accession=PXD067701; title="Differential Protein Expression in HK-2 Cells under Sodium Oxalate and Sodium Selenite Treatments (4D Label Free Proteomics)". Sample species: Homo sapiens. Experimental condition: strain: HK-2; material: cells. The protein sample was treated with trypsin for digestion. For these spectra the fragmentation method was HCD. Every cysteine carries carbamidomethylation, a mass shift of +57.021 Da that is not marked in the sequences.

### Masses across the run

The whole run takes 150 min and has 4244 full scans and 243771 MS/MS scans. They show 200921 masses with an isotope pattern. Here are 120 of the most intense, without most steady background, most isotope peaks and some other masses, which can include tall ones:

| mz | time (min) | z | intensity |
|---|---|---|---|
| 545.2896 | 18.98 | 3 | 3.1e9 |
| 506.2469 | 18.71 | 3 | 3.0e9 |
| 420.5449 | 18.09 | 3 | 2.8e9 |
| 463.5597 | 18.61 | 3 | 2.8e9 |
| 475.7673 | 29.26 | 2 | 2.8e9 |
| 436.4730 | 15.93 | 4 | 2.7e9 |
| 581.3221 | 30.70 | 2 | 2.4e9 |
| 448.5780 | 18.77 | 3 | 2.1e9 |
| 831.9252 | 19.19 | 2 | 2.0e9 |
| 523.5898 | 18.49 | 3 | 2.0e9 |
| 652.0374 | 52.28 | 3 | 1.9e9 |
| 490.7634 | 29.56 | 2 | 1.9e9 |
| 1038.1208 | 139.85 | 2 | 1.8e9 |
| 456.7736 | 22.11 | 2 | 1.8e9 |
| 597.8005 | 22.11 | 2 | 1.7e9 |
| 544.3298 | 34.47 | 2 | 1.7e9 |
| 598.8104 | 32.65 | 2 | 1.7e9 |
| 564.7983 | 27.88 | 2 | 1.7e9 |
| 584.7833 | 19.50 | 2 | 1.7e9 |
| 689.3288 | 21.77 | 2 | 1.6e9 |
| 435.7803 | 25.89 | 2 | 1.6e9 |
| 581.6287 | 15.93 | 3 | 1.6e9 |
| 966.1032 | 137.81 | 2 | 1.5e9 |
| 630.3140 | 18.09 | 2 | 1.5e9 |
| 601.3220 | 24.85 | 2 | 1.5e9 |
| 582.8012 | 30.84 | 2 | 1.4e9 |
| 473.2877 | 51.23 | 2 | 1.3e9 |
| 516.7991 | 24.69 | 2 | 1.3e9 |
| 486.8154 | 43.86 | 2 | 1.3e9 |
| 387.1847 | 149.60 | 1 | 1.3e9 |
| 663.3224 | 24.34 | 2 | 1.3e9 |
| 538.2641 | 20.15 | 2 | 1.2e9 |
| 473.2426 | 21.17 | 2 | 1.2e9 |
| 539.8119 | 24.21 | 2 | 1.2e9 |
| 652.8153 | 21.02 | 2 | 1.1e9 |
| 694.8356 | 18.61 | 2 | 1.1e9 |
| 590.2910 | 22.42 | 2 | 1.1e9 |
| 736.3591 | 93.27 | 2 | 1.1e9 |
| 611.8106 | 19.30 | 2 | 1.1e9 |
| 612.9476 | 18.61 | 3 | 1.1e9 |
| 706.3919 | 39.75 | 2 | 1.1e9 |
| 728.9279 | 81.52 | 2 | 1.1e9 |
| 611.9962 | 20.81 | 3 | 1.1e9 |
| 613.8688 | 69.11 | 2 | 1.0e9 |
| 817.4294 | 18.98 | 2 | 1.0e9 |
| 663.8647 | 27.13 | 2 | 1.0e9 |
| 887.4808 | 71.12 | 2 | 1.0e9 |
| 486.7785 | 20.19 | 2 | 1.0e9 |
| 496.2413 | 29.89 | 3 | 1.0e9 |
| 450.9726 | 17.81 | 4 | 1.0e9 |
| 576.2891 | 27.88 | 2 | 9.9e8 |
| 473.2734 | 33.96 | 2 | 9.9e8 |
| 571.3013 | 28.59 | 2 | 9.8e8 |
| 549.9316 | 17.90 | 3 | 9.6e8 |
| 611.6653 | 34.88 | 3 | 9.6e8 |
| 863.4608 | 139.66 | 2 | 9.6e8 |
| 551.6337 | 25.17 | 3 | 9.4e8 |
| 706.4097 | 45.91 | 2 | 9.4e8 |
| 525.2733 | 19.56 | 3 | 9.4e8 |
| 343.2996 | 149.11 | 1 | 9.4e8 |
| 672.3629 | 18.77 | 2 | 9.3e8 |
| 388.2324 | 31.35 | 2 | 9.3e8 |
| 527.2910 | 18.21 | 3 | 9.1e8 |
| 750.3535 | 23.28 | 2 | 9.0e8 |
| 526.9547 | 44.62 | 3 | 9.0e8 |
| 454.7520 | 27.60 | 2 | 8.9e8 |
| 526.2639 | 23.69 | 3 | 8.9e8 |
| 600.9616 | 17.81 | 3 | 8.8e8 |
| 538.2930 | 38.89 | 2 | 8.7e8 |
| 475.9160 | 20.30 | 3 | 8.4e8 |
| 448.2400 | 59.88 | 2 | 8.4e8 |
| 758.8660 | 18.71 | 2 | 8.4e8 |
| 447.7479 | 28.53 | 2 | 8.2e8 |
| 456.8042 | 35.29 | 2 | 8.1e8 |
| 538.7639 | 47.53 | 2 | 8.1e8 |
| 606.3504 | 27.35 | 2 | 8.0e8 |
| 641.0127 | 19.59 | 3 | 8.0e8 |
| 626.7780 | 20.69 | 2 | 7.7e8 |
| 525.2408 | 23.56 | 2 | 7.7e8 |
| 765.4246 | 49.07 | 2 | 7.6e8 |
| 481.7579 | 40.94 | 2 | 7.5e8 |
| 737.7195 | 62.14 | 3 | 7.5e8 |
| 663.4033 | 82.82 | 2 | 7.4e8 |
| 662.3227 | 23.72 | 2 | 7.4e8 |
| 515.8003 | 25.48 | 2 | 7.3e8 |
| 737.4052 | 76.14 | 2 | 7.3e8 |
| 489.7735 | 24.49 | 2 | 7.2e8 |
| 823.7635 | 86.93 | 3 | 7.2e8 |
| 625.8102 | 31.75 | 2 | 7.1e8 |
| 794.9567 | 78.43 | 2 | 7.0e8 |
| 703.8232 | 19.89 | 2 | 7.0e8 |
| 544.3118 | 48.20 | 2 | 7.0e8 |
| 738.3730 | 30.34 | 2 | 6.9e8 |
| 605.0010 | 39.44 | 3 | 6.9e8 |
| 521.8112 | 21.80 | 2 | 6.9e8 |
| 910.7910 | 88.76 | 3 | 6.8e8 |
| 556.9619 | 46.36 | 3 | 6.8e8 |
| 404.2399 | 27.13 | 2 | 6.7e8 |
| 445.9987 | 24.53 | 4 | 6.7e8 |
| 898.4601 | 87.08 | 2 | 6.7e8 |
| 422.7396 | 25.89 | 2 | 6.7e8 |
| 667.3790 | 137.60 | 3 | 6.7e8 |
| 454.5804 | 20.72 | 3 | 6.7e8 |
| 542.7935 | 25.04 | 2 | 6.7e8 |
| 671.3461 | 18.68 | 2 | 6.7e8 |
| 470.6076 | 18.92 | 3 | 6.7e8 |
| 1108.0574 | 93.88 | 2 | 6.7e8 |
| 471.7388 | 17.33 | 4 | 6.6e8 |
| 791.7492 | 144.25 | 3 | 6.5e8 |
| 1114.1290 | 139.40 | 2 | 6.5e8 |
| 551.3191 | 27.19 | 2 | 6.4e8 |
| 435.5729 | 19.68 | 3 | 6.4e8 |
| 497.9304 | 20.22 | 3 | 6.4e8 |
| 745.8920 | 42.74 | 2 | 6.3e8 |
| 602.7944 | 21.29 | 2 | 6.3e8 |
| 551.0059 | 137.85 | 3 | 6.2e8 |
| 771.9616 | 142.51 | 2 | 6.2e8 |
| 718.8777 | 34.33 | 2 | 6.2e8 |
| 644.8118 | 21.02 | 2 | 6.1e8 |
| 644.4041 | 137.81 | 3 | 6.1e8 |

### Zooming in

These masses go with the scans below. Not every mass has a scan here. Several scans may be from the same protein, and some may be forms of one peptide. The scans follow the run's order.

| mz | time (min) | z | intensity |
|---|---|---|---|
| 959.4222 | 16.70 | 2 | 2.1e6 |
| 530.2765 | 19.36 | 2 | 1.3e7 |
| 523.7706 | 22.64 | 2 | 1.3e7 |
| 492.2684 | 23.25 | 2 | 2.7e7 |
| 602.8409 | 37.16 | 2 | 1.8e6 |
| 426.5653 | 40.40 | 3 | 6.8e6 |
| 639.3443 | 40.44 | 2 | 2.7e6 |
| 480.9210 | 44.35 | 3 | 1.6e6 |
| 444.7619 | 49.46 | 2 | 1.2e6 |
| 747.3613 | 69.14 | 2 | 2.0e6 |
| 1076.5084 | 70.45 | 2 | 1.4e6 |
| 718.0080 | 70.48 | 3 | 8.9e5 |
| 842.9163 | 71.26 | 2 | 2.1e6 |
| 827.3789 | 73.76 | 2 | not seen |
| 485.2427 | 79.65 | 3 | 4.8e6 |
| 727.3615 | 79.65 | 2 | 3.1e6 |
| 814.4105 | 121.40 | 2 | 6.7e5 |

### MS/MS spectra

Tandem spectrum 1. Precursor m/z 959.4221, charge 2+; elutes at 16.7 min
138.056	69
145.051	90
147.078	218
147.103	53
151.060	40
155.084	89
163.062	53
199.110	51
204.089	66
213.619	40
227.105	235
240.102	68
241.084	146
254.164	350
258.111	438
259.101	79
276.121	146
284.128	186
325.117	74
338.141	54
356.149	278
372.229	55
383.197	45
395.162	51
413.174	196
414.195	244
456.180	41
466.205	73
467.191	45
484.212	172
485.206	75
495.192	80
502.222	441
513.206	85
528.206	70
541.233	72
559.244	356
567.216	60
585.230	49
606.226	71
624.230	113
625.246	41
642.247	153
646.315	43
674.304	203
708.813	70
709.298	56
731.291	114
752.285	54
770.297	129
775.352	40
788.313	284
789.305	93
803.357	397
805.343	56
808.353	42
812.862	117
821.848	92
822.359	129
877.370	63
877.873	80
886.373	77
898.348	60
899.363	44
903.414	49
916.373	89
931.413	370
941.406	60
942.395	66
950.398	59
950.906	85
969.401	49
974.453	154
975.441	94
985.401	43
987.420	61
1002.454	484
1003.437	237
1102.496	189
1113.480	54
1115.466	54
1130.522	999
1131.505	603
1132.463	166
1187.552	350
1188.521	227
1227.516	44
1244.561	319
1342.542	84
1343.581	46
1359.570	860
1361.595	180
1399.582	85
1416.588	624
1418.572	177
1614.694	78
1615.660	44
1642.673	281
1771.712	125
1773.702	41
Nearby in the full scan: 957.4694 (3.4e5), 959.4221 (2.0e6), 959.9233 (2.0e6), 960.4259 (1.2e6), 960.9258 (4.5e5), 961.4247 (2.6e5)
Identified fragments: y1+ = 147.078, internal GP = 155.084, internal PE-CO = 199.110, internal PE = 227.105, b2+ = 254.164, y2-H2O+ = 258.111, y2+ = 276.121, internal GPE = 284.128, internal PEE = 356.149, internal GPEE = 413.174, b3+ = 414.195, y4-H2O+ = 484.212, y4+ = 502.222, y5-H2O+ = 541.233, y5+ = 559.244, a5+ = 646.315, b5+ = 674.304, b13++ = 708.813, y7+ = 731.291, y8-H2O+ = 770.297, y8+ = 788.313, b6+ = 803.357, b15-H2O++ = 812.862, b15++ = 821.848, b16-H2O++ = 877.370, b16-NH3++ = 877.873, b16++ = 886.373, y9-H2O+ = 898.348, y9-NH3+ = 899.363, y9+ = 916.373, b7+ = 931.413, prec-H2O++ = 950.398, prec-NH3++ = 950.906, y10-H2O+ = 969.401, a8+ = 974.453, b8-NH3+ = 985.401, y10+ = 987.420, b8+ = 1002.454, b9-NH3+ = 1113.480, y11+ = 1115.466, b9+ = 1130.522, b10+ = 1187.552, b11-NH3+ = 1227.516, b11+ = 1244.561, b12-NH3+ = 1342.542, b12+ = 1359.570, b13-NH3+ = 1399.582, b13+ = 1416.588, b15+ = 1642.673, b16+ = 1771.712
Possible identities:
* RPCPYEQAQGGDGPEEQ (confident)

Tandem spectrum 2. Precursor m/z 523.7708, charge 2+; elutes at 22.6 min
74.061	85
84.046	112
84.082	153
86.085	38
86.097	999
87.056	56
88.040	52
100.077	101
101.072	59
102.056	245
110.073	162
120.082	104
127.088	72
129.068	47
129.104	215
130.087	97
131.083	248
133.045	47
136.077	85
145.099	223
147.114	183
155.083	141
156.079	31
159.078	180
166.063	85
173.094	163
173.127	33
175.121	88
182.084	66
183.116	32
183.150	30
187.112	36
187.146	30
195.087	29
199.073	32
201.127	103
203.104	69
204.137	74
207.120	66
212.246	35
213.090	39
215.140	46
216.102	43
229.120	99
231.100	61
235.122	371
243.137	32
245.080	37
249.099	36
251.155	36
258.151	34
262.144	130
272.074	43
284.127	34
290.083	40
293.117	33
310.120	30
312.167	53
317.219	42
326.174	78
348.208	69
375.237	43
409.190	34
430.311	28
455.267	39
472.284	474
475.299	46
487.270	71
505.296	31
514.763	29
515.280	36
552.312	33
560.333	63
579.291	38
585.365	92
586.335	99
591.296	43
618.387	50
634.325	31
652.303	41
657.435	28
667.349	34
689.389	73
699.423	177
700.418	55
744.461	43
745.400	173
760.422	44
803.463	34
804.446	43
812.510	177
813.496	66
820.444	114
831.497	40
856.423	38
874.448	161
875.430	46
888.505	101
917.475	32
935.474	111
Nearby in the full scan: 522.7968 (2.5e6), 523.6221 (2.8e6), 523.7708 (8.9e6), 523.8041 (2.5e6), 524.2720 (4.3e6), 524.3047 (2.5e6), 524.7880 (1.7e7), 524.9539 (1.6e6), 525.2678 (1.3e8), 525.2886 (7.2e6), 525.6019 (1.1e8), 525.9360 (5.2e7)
Identified fragments: immonium T = 74.061, immonium E-H2O = 84.046, immonium K-NH3 = 84.082, immonium L/I = 86.097, immonium D = 88.040, immonium E = 102.056, y1-H2O+ = 129.104, y1-NH3+ = 130.087, immonium C(cam) = 133.045, a2+ = 145.099, y1+ = 147.114, b2-H2O+ = 155.083, b2+ = 173.094, y2+ = 262.144, b3-H2O+ = 284.127, internal PLD = 326.174, y4+ = 472.284, prec-H2O++ = 514.763, y5+ = 585.365, y6+ = 745.400, y7-H2O+ = 856.423, y7+ = 874.448
Possible identities:
* ATECLPLDK (confident)

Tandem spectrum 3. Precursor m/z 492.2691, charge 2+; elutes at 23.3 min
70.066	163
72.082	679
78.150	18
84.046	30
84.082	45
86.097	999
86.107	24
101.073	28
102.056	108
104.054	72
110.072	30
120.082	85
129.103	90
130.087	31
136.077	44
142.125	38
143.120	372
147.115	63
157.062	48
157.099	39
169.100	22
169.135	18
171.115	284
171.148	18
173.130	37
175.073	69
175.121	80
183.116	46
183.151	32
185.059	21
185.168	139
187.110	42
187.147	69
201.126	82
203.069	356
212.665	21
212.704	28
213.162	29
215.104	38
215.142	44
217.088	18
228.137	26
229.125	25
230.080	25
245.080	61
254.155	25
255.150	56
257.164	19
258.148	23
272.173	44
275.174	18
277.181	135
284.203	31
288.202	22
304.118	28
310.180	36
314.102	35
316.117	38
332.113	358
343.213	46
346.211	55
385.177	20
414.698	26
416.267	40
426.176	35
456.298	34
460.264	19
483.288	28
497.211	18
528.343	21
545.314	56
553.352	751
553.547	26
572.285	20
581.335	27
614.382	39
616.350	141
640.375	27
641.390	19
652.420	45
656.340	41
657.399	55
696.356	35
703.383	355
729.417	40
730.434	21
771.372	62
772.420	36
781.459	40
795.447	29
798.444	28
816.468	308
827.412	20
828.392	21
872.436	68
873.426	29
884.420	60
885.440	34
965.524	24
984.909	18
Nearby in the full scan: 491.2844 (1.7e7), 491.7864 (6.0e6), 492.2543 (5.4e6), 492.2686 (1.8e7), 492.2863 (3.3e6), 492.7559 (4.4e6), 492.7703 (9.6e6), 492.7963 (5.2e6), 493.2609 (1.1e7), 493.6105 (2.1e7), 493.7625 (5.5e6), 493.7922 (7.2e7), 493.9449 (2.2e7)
Identified fragments: immonium P = 70.066, immonium V = 72.082, immonium E-H2O = 84.046, immonium L/I = 86.097, immonium E = 102.056, internal AP = 169.100, a2+ = 175.073, y1+ = 175.121, b2-H2O+ = 185.059, b2+ = 203.069, internal DE = 245.080, y2-NH3+ = 255.150, y2+ = 272.173, y5++ = 277.181, a3+ = 304.118, b3-H2O+ = 314.102, b3+ = 332.113, y3+ = 343.213, y4+ = 456.298, y5+ = 553.352, y6+ = 652.420, y7+ = 781.459
Possible identities:
* SDEVPLAPR (confident)

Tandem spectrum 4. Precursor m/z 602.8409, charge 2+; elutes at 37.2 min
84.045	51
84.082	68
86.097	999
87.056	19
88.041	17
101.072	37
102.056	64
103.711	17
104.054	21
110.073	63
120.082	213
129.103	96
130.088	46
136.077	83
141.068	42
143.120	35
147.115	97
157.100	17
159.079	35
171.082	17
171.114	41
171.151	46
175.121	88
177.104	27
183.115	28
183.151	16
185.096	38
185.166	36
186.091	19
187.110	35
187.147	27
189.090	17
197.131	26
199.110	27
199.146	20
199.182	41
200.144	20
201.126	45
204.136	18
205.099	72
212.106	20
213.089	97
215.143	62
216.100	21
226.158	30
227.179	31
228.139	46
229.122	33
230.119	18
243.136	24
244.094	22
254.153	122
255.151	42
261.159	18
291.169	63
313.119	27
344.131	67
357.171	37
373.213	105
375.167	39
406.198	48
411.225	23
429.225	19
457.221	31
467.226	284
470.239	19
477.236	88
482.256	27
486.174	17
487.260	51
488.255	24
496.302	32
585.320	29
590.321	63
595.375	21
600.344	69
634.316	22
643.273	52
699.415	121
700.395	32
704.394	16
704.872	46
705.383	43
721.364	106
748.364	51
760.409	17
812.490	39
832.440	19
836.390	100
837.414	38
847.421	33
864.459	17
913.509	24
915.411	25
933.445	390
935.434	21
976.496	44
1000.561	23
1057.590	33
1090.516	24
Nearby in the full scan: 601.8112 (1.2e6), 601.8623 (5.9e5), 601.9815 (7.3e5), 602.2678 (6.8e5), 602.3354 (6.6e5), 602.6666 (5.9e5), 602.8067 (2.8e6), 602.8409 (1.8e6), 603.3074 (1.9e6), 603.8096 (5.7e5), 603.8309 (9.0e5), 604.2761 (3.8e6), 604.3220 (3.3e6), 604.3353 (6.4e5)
Identified fragments: immonium E-H2O = 84.045, immonium K-NH3 = 84.082, immonium L/I = 86.097, immonium N = 87.056, immonium E = 102.056, immonium F = 120.082, y1-H2O+ = 129.103, y1-NH3+ = 130.088, y1+ = 147.115, a2+ = 177.104, b2+ = 205.099, y3+ = 373.213, b4-H2O+ = 375.167, y4+ = 487.260, b5-H2O+ = 488.255, y5+ = 600.344, y6+ = 699.415, b7-H2O+ = 700.395, y7+ = 812.490, b8+ = 832.440, y9+ = 1000.561, y10+ = 1057.590
Possible identities:
* FGSTIVINPEK (confident)

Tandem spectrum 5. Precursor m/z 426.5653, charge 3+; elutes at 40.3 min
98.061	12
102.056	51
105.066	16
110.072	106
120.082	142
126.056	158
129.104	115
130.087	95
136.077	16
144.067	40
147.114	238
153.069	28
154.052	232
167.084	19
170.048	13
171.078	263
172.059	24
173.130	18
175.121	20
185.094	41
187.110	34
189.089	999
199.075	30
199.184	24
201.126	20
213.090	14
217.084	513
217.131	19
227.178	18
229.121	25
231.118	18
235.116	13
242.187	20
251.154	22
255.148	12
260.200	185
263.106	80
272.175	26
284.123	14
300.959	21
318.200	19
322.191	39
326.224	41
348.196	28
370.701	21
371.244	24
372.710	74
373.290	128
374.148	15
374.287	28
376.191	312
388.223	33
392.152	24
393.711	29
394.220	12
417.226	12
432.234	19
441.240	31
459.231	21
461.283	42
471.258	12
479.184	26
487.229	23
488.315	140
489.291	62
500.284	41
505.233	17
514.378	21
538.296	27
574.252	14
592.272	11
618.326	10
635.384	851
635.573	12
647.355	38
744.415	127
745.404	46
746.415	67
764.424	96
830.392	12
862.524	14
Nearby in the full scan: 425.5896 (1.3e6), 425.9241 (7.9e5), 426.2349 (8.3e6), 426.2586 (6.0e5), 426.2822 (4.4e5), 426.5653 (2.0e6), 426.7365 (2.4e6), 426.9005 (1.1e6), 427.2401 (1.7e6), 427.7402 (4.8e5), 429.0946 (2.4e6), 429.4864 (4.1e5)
Identified fragments: immonium E = 102.056, immonium H = 110.072, immonium F = 120.082, y1+ = 175.121, a2+ = 185.094, b2+ = 213.090, y2-NH3+ = 255.148, y2+ = 272.175, b3+ = 284.123, y3+ = 371.244, y6++ = 372.710, y10+++ = 388.223, y7-H2O++ = 432.234, y7++ = 441.240, y4+ = 500.284, y5+ = 647.355, y6+ = 744.415
Possible identities:
* DPALHPFEVPR (fairly confident)

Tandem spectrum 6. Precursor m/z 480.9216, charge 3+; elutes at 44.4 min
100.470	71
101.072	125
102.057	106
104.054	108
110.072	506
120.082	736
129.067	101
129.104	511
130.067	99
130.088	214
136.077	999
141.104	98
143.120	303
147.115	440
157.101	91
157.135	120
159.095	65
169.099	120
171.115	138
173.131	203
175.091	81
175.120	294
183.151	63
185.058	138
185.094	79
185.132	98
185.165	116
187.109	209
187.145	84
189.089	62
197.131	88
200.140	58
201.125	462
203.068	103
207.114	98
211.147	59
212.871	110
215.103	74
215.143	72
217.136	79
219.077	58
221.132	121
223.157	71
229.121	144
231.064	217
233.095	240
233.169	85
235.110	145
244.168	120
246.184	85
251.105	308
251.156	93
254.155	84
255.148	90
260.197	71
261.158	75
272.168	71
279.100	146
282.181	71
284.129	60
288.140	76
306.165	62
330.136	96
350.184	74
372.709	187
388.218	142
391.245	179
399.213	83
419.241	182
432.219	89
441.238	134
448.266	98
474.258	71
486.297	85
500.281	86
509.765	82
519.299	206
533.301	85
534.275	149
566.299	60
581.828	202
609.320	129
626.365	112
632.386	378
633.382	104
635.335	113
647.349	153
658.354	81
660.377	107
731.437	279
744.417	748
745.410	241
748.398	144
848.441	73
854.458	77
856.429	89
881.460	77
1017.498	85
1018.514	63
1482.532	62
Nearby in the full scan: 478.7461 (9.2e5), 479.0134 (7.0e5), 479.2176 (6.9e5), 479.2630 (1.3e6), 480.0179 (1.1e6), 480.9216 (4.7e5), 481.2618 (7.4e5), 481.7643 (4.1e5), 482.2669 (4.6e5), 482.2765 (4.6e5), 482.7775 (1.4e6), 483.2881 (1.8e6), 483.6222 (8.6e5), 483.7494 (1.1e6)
Compared with scan 5, the neutral mass is about 163.07 Da heavier. Recurring here: that scan's y1+, y4+, y5+, y6+, y6++, y7++ and y10+++.
Identified fragments: immonium E = 102.057, immonium H = 110.072, immonium F = 120.082, immonium Y = 136.077, y1+ = 175.120, a2+ = 251.105, y2-NH3+ = 255.148, b2+ = 279.100, internal PAL = 282.181, internal DPA = 284.129, y6++ = 372.709, y10+++ = 388.218, internal PALH = 419.241, y7++ = 441.238, y4+ = 500.281, y9++ = 533.301, y10++ = 581.828, y5+ = 647.349, y6+ = 744.417, y7+ = 881.460
Possible identities:
* YDPALHPFEVPR (confident)

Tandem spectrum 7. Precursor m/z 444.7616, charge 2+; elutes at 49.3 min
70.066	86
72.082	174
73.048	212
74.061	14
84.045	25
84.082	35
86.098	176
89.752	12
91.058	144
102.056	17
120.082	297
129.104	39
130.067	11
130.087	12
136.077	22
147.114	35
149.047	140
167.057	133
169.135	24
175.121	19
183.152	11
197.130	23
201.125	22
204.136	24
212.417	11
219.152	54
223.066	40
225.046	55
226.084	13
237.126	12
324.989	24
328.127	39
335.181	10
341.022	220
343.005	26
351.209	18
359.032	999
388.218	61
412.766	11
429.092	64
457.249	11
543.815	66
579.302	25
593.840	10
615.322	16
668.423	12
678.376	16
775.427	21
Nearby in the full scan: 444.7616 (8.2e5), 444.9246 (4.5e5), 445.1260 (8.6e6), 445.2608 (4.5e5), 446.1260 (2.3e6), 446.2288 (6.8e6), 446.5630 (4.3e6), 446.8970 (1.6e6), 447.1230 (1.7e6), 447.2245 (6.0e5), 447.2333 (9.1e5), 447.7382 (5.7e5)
Identified fragments: immonium P = 70.066, immonium V = 72.082, immonium K-NH3 = 84.082, immonium L/I = 86.098, y1-H2O+ = 129.104, y1-NH3+ = 130.087, y1+ = 147.114, a2+ = 183.152, y2+ = 204.136, y3+ = 335.181, y7++ = 388.218, y5+ = 579.302, y6+ = 678.376, y7+ = 775.427
Possible identities:
* IPVMLMGK (fairly confident)

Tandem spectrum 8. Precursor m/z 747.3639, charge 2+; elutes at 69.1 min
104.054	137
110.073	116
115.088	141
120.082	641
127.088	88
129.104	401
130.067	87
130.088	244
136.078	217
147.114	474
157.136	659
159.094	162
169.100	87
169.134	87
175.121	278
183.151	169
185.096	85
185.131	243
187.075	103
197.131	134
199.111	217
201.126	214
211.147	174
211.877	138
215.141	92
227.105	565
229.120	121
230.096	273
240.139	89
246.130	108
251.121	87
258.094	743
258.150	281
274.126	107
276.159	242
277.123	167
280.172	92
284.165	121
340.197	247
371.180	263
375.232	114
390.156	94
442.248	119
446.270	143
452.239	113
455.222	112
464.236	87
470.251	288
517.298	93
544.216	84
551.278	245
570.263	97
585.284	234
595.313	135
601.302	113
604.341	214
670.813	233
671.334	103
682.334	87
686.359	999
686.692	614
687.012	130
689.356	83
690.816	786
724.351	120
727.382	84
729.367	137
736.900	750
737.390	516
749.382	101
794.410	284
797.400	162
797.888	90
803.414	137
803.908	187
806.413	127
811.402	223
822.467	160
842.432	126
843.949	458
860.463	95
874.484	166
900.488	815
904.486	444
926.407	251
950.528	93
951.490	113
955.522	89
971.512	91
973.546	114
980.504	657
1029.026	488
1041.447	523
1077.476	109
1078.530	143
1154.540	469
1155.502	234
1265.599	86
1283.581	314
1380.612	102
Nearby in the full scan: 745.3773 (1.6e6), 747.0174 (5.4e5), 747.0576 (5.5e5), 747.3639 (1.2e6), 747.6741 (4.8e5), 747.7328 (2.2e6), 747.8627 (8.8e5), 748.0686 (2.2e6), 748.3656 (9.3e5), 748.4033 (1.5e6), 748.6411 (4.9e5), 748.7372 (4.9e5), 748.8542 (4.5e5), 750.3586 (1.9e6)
Identified fragments: immonium F = 120.082, y1+ = 175.121, a2+ = 183.151, b2+ = 211.147, b3+ = 340.197, y4+ = 595.313, y11++ = 690.816, y5+ = 724.351, y6+ = 811.402, y7+ = 926.407, y8+ = 1041.447, y9+ = 1154.540, y10+ = 1283.581, y11+ = 1380.612
Possible identities:
* IPEIDDSEFCIR (fairly confident)

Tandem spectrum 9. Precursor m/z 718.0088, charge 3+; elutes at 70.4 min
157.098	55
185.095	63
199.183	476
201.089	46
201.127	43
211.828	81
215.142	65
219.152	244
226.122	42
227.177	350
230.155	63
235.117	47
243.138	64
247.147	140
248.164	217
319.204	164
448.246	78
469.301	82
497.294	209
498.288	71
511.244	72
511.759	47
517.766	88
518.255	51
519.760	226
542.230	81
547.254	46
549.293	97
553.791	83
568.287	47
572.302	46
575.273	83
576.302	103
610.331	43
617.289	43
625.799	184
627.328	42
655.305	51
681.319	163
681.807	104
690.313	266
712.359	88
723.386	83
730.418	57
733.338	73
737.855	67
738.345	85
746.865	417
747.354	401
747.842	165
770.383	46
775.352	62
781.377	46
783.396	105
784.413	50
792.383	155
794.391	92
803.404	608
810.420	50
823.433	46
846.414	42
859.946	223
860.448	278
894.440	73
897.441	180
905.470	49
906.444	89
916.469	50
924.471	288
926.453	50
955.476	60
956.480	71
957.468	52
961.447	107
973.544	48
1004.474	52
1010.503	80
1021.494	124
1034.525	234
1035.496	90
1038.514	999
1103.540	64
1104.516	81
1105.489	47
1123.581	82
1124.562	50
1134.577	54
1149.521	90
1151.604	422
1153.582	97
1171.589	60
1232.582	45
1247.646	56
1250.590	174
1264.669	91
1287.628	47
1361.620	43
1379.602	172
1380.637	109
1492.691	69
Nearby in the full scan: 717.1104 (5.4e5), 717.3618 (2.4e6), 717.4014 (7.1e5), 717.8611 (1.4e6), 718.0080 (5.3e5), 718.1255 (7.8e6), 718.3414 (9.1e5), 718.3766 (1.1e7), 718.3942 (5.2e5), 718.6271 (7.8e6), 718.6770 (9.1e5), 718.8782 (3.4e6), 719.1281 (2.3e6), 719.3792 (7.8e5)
Identified fragments: b2+ = 201.089, b5+ = 518.255, y4+ = 547.254, y5+ = 733.338, y6+ = 846.414, y7+ = 961.447
Possible identities:
* EAVFATCGQQVDIWDEQR (fairly confident)
Another precursor seems to contribute: FVIHPESNNLIIIETDHNAYTEATK, charge 4, m/z 718.12; its peaks: b2+ = 247.147, y2+ = 248.164, y3+ = 319.204, y4+ = 448.246, b4+ = 497.294, y5+ = 549.293, y6+ = 712.359, b6+ = 723.386, y7+ = 783.396, b7+ = 810.420, y8+ = 897.441, b8+ = 924.471, b9+ = 1038.514, y10+ = 1149.521

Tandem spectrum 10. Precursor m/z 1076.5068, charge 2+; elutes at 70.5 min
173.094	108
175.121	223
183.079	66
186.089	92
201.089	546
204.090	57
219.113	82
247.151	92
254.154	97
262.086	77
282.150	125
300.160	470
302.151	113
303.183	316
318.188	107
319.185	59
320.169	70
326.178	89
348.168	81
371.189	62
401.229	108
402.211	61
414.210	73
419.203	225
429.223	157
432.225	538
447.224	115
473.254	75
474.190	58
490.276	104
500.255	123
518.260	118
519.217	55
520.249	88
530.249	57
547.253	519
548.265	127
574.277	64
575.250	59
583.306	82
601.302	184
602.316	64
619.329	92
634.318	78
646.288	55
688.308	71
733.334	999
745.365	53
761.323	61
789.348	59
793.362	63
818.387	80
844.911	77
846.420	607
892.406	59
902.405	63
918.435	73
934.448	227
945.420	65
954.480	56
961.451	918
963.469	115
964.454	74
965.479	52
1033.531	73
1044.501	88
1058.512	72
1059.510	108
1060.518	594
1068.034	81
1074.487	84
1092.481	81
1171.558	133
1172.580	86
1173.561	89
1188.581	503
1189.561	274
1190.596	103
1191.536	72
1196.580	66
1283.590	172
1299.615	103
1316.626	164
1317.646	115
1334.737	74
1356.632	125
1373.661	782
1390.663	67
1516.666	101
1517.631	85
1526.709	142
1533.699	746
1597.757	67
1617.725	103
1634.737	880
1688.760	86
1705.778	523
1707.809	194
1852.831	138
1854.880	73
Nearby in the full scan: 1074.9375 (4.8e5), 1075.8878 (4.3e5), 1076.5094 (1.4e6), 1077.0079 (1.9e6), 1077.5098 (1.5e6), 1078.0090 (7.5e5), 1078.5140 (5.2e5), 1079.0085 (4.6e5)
Same neutral mass as scan 9, at another charge and at about the same time. Recurring here: scan 9's b2+, b5+, y4+, y5+, y6+ and y7+.
Identified fragments: a2+ = 173.094, y1+ = 175.121, b2-H2O+ = 183.079, internal GQ = 186.089, b2+ = 201.089, internal TC = 262.086, b3-H2O+ = 282.150, b3+ = 300.160, y2+ = 303.183, y3-H2O+ = 414.210, b4-H2O+ = 429.223, y3+ = 432.225, b4+ = 447.224, b5-H2O+ = 500.255, b5+ = 518.260, y4+ = 547.253, b6-H2O+ = 601.302, y5+ = 733.334, b7-H2O+ = 761.323, y6+ = 846.420, y7+ = 961.451, y8+ = 1060.518, b10-H2O+ = 1074.487, b10+ = 1092.481, y9-NH3+ = 1171.558, b11-H2O+ = 1173.561, y9+ = 1188.581, b11+ = 1191.536, y10-NH3+ = 1299.615, y10+ = 1316.626, y11-NH3+ = 1356.632, y11+ = 1373.661, y12-NH3+ = 1516.666, y12+ = 1533.699, y13-NH3+ = 1617.725, y13+ = 1634.737, y14-NH3+ = 1688.760, y14+ = 1705.778, y15+ = 1852.831
Possible identities:
* EAVFATCGQQVDIWDEQR (confident)

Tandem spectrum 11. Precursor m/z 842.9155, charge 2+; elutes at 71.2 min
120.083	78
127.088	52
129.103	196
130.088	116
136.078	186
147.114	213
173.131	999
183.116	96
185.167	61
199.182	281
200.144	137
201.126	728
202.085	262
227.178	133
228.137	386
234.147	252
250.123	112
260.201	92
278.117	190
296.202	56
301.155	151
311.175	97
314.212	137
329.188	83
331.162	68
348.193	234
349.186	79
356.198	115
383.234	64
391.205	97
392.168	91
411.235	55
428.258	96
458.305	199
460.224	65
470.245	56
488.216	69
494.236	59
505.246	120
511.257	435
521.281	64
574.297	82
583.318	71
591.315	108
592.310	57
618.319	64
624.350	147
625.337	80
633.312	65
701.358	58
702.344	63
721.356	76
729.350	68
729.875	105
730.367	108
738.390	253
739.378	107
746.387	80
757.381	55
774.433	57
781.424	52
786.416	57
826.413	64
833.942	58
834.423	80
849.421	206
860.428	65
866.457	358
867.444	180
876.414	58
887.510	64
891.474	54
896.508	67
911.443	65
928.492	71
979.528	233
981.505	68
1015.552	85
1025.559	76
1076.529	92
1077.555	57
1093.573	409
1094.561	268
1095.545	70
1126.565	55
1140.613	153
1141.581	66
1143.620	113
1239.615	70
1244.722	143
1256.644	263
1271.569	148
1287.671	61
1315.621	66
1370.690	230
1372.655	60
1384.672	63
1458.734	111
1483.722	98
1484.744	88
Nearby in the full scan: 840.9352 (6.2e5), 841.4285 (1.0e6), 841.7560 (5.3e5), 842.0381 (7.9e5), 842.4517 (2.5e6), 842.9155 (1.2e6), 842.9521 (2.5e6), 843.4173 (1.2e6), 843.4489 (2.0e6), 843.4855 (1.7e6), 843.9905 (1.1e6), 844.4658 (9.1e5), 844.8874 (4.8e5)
Identified fragments: y1-H2O+ = 129.103, y1-NH3+ = 130.088, immonium Y = 136.078, y1+ = 147.114, b2+ = 202.085, y2+ = 260.201, b3+ = 301.155, y3-NH3+ = 314.212, y7+ = 911.443, y10+ = 1271.569, y11+ = 1384.672, y12+ = 1483.722
Possible identities:
* SNVLSSWCQYEALK (leaning)

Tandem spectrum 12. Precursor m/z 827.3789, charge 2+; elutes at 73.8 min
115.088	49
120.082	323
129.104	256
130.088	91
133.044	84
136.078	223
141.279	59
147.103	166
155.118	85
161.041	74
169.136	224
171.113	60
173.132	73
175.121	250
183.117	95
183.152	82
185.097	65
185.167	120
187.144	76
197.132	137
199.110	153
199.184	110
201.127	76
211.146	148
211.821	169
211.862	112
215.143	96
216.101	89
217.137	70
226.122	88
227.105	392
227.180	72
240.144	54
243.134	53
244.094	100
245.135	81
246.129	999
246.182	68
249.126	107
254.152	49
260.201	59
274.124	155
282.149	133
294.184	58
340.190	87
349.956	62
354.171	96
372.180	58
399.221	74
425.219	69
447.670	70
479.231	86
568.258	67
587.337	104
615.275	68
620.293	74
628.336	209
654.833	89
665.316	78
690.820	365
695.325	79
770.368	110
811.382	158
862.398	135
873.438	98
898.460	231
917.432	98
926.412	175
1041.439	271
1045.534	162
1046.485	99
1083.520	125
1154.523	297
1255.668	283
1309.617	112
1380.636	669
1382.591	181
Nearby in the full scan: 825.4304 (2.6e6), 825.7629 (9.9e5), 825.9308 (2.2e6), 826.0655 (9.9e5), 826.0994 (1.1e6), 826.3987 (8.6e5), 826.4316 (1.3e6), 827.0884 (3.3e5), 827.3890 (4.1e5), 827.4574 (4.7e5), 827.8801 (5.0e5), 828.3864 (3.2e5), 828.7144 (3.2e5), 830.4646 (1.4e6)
Compared with scan 8, the neutral mass is about 160.03 Da heavier. The peaks in common include scan 8's y1+, y7+, y8+, y9+, y11+ and y11++.
Identified fragments: immonium F = 120.082, a1+ = 133.044, y1+ = 175.121, a2+ = 246.129, b2+ = 274.124, internal IPE = 340.190, y11++ = 690.820, y6+ = 811.382, y7+ = 926.412, y8+ = 1041.439, y9+ = 1154.523, y11+ = 1380.636
Possible identities:
* CIPEIDDSEFCIR (confident)

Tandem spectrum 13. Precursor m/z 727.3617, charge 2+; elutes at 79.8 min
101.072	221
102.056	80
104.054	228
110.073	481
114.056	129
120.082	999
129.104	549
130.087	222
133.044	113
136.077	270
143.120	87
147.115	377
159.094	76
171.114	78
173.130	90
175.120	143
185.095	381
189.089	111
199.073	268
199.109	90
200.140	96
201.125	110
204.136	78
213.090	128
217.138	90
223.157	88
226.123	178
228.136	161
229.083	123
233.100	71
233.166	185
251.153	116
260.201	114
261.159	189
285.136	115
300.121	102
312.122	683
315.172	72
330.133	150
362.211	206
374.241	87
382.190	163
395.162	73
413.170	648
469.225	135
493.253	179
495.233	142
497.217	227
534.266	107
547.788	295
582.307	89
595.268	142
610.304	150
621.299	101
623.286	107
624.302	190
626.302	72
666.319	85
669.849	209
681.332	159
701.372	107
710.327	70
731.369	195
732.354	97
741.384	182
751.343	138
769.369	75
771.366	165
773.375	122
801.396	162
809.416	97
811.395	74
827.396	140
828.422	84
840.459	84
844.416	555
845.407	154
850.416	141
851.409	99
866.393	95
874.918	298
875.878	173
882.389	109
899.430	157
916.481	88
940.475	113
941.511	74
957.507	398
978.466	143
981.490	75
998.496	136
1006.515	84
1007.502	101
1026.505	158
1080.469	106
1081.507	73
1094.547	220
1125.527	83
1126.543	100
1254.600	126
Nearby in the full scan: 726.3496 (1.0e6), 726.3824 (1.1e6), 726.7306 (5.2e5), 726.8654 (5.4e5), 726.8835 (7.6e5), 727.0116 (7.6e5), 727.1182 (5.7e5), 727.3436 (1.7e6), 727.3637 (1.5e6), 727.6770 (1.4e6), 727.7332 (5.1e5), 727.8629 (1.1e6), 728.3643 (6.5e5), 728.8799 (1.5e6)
Identified fragments: immonium H = 110.073, immonium F = 120.082, y1-H2O+ = 129.104, y1-NH3+ = 130.087, immonium C(cam) = 133.044, immonium Y = 136.077, y1+ = 147.115, a2+ = 185.095, b2+ = 213.090, y2+ = 260.201, y3+ = 374.241, internal PFH = 382.190, a4+ = 469.225, b4+ = 497.217, y4+ = 534.266, y8++ = 547.788, a5+ = 582.307, b5+ = 610.304, y9++ = 621.299, y10++ = 669.849, y5+ = 681.332, b6+ = 773.375, y6-NH3+ = 827.396, y6+ = 844.416, y7-NH3+ = 940.475, y7+ = 957.507, b8+ = 1080.469, y8+ = 1094.547
Possible identities:
* DPFHIYFCNLK (confident)

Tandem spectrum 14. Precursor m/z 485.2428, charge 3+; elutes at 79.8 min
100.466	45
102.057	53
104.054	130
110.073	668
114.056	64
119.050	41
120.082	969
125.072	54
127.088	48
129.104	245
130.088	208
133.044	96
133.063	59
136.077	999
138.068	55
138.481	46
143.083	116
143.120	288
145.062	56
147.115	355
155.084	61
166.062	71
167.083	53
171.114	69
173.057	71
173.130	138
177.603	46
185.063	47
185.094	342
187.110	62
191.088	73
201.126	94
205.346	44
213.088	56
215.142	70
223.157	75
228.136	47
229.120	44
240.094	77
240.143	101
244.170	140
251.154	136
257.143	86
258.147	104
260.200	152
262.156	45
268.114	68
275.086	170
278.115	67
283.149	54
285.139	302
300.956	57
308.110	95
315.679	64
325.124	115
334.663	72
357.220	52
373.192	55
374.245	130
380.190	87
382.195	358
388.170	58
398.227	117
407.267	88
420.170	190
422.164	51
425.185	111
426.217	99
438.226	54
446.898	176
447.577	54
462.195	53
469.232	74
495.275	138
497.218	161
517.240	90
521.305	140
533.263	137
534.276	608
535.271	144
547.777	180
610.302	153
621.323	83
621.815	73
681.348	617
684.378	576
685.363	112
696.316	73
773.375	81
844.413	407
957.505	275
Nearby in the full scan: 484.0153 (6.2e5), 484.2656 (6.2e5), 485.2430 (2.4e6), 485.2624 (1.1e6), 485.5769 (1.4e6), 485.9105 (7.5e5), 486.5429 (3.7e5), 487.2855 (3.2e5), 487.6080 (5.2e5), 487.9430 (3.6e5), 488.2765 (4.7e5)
Same neutral mass as scan 13, in a different charge state and at about the same time. The peaks in common include that scan's b6+, y1+, y2+, y3+, y4+, y6+, y7+ and y8++.
Identified fragments: immonium H = 110.073, immonium F = 120.082, y1-H2O+ = 129.104, y1-NH3+ = 130.088, immonium C(cam) = 133.044, immonium Y = 136.077, y1+ = 147.115, a2+ = 185.094, b2+ = 213.088, internal HI-CO = 223.157, internal NL = 228.136, internal HI = 251.154, internal FH-CO = 257.143, y2+ = 260.200, internal CN = 275.086, internal FH = 285.139, internal FC = 308.110, y3-NH3+ = 357.220, y3+ = 374.245, internal PFH = 382.195, internal CNL = 388.170, internal FHI = 398.227, y10+++ = 446.898, internal PFHI = 495.275, b4+ = 497.218, y4-NH3+ = 517.240, y4+ = 534.276, y8++ = 547.777, b5+ = 610.302, y9++ = 621.323, y5+ = 681.348, b6+ = 773.375, y6+ = 844.413, y7+ = 957.505
Possible identities:
* DPFHIYFCNLK (confident)

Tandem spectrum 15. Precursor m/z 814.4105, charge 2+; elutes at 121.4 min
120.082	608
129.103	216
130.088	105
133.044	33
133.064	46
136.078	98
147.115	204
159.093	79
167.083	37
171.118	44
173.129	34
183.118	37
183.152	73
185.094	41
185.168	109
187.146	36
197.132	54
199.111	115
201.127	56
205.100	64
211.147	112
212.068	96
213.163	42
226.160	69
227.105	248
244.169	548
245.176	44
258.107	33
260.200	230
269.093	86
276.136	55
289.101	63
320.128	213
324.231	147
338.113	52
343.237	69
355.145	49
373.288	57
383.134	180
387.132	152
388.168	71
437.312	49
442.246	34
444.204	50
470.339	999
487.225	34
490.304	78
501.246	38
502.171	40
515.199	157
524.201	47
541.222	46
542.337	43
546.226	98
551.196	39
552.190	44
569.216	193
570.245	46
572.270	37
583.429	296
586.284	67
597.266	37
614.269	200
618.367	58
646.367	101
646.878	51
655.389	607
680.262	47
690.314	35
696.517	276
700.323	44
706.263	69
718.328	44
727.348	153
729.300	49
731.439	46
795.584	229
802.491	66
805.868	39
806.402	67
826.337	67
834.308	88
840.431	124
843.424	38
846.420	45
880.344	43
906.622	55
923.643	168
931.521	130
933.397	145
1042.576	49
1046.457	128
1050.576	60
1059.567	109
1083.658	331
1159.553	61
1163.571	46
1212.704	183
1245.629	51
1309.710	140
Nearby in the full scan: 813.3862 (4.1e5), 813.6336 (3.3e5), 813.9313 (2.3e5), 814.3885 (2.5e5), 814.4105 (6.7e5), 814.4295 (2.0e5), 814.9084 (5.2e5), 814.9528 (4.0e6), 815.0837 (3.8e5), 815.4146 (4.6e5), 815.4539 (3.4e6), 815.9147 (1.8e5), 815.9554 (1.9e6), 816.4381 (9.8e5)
Identified fragments: immonium F = 120.082, y1-H2O+ = 129.103, y1-NH3+ = 130.088, y1+ = 147.115, immonium W = 159.093, b2+ = 212.068, y2+ = 244.169, b3+ = 269.093, y3+ = 343.237, b4+ = 383.134, y4+ = 490.304, a5+ = 541.222, b5-H2O+ = 551.196, b5-NH3+ = 552.190, b5+ = 569.216, y5+ = 618.367, y6+ = 731.439, y7+ = 802.491, b8-NH3+ = 880.344, y8+ = 931.521, y9-NH3+ = 1042.576, y9+ = 1059.567
Possible identities:
* N(-nh3)NGNWQEALQFVPK (doubtful)
* NN(-nh3)GNWQEALQFVPK (doubtful)
* NNGN(-nh3)WQEALQFVPK (doubtful)

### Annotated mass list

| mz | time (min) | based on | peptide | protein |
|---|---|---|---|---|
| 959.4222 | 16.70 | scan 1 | RPCPYEQAQGGDGPEEQ | UNC93B1 |
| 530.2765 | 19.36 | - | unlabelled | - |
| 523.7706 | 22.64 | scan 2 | ATECLPLDK | TRMT10C |
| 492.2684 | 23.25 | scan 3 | SDEVPLAPR | SLC35B2 |
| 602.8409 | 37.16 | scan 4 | FGSTIVINPEK | CUL4B |
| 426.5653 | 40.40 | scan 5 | DPALHPFEVPR | DCAF13 |
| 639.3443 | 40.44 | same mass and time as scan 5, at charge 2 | DPALHPFEVPR | DCAF13 |
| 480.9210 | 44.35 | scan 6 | YDPALHPFEVPR | DCAF13 |
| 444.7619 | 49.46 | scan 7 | IPVMLMGK | SLC35B2 |
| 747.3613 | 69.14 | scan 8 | IPEIDDSEFCIR | PSMG2 |
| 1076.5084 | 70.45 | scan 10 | EAVFATCGQQVDIWDEQR | DCAF13 |
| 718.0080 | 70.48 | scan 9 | EAVFATCGQQVDIWDEQR | DCAF13 |
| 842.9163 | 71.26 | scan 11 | SNVLSSWCQYEALK (uncertain) | SLC35B2, if the peptide is right |
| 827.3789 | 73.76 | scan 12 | CIPEIDDSEFCIR | PSMG2 |
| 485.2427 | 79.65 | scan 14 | DPFHIYFCNLK | TRMT10C |
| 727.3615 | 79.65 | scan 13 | DPFHIYFCNLK | TRMT10C |
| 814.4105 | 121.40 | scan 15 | N(-nh3)NGNWQEALQFVPK (only a guess) | TRMT10C, if the peptide is right |

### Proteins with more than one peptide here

- Scans 2, 13 and 14: 2 peptides of tRNA methyltransferase 10 homolog C (TRMT10C, Q7L0Y3). These scans cover residues 239-249 and 332-340 of its 403 residues. Scan 15 may belong here too.
- Scans 3 and 7: 2 peptides of Adenosine 3'-phospho 5'-phosphosulfate transporter 1 (SLC35B2, Q8TB61). These scans cover residues 89-97 and 221-228 of its 432 residues. Scan 11 may belong here too.
- Scans 5, 6, 9 and 10: 3 peptides of DDB1- and CUL4-associated factor 13 (DCAF13, Q9NV06). These scans cover residues 28-39 and 168-185 of its 445 residues.
- Scans 8 and 12: 2 peptides of Proteasome assembly chaperone 2 (PSMG2, Q969U7). These scans cover residues 168-180 of its 264 residues.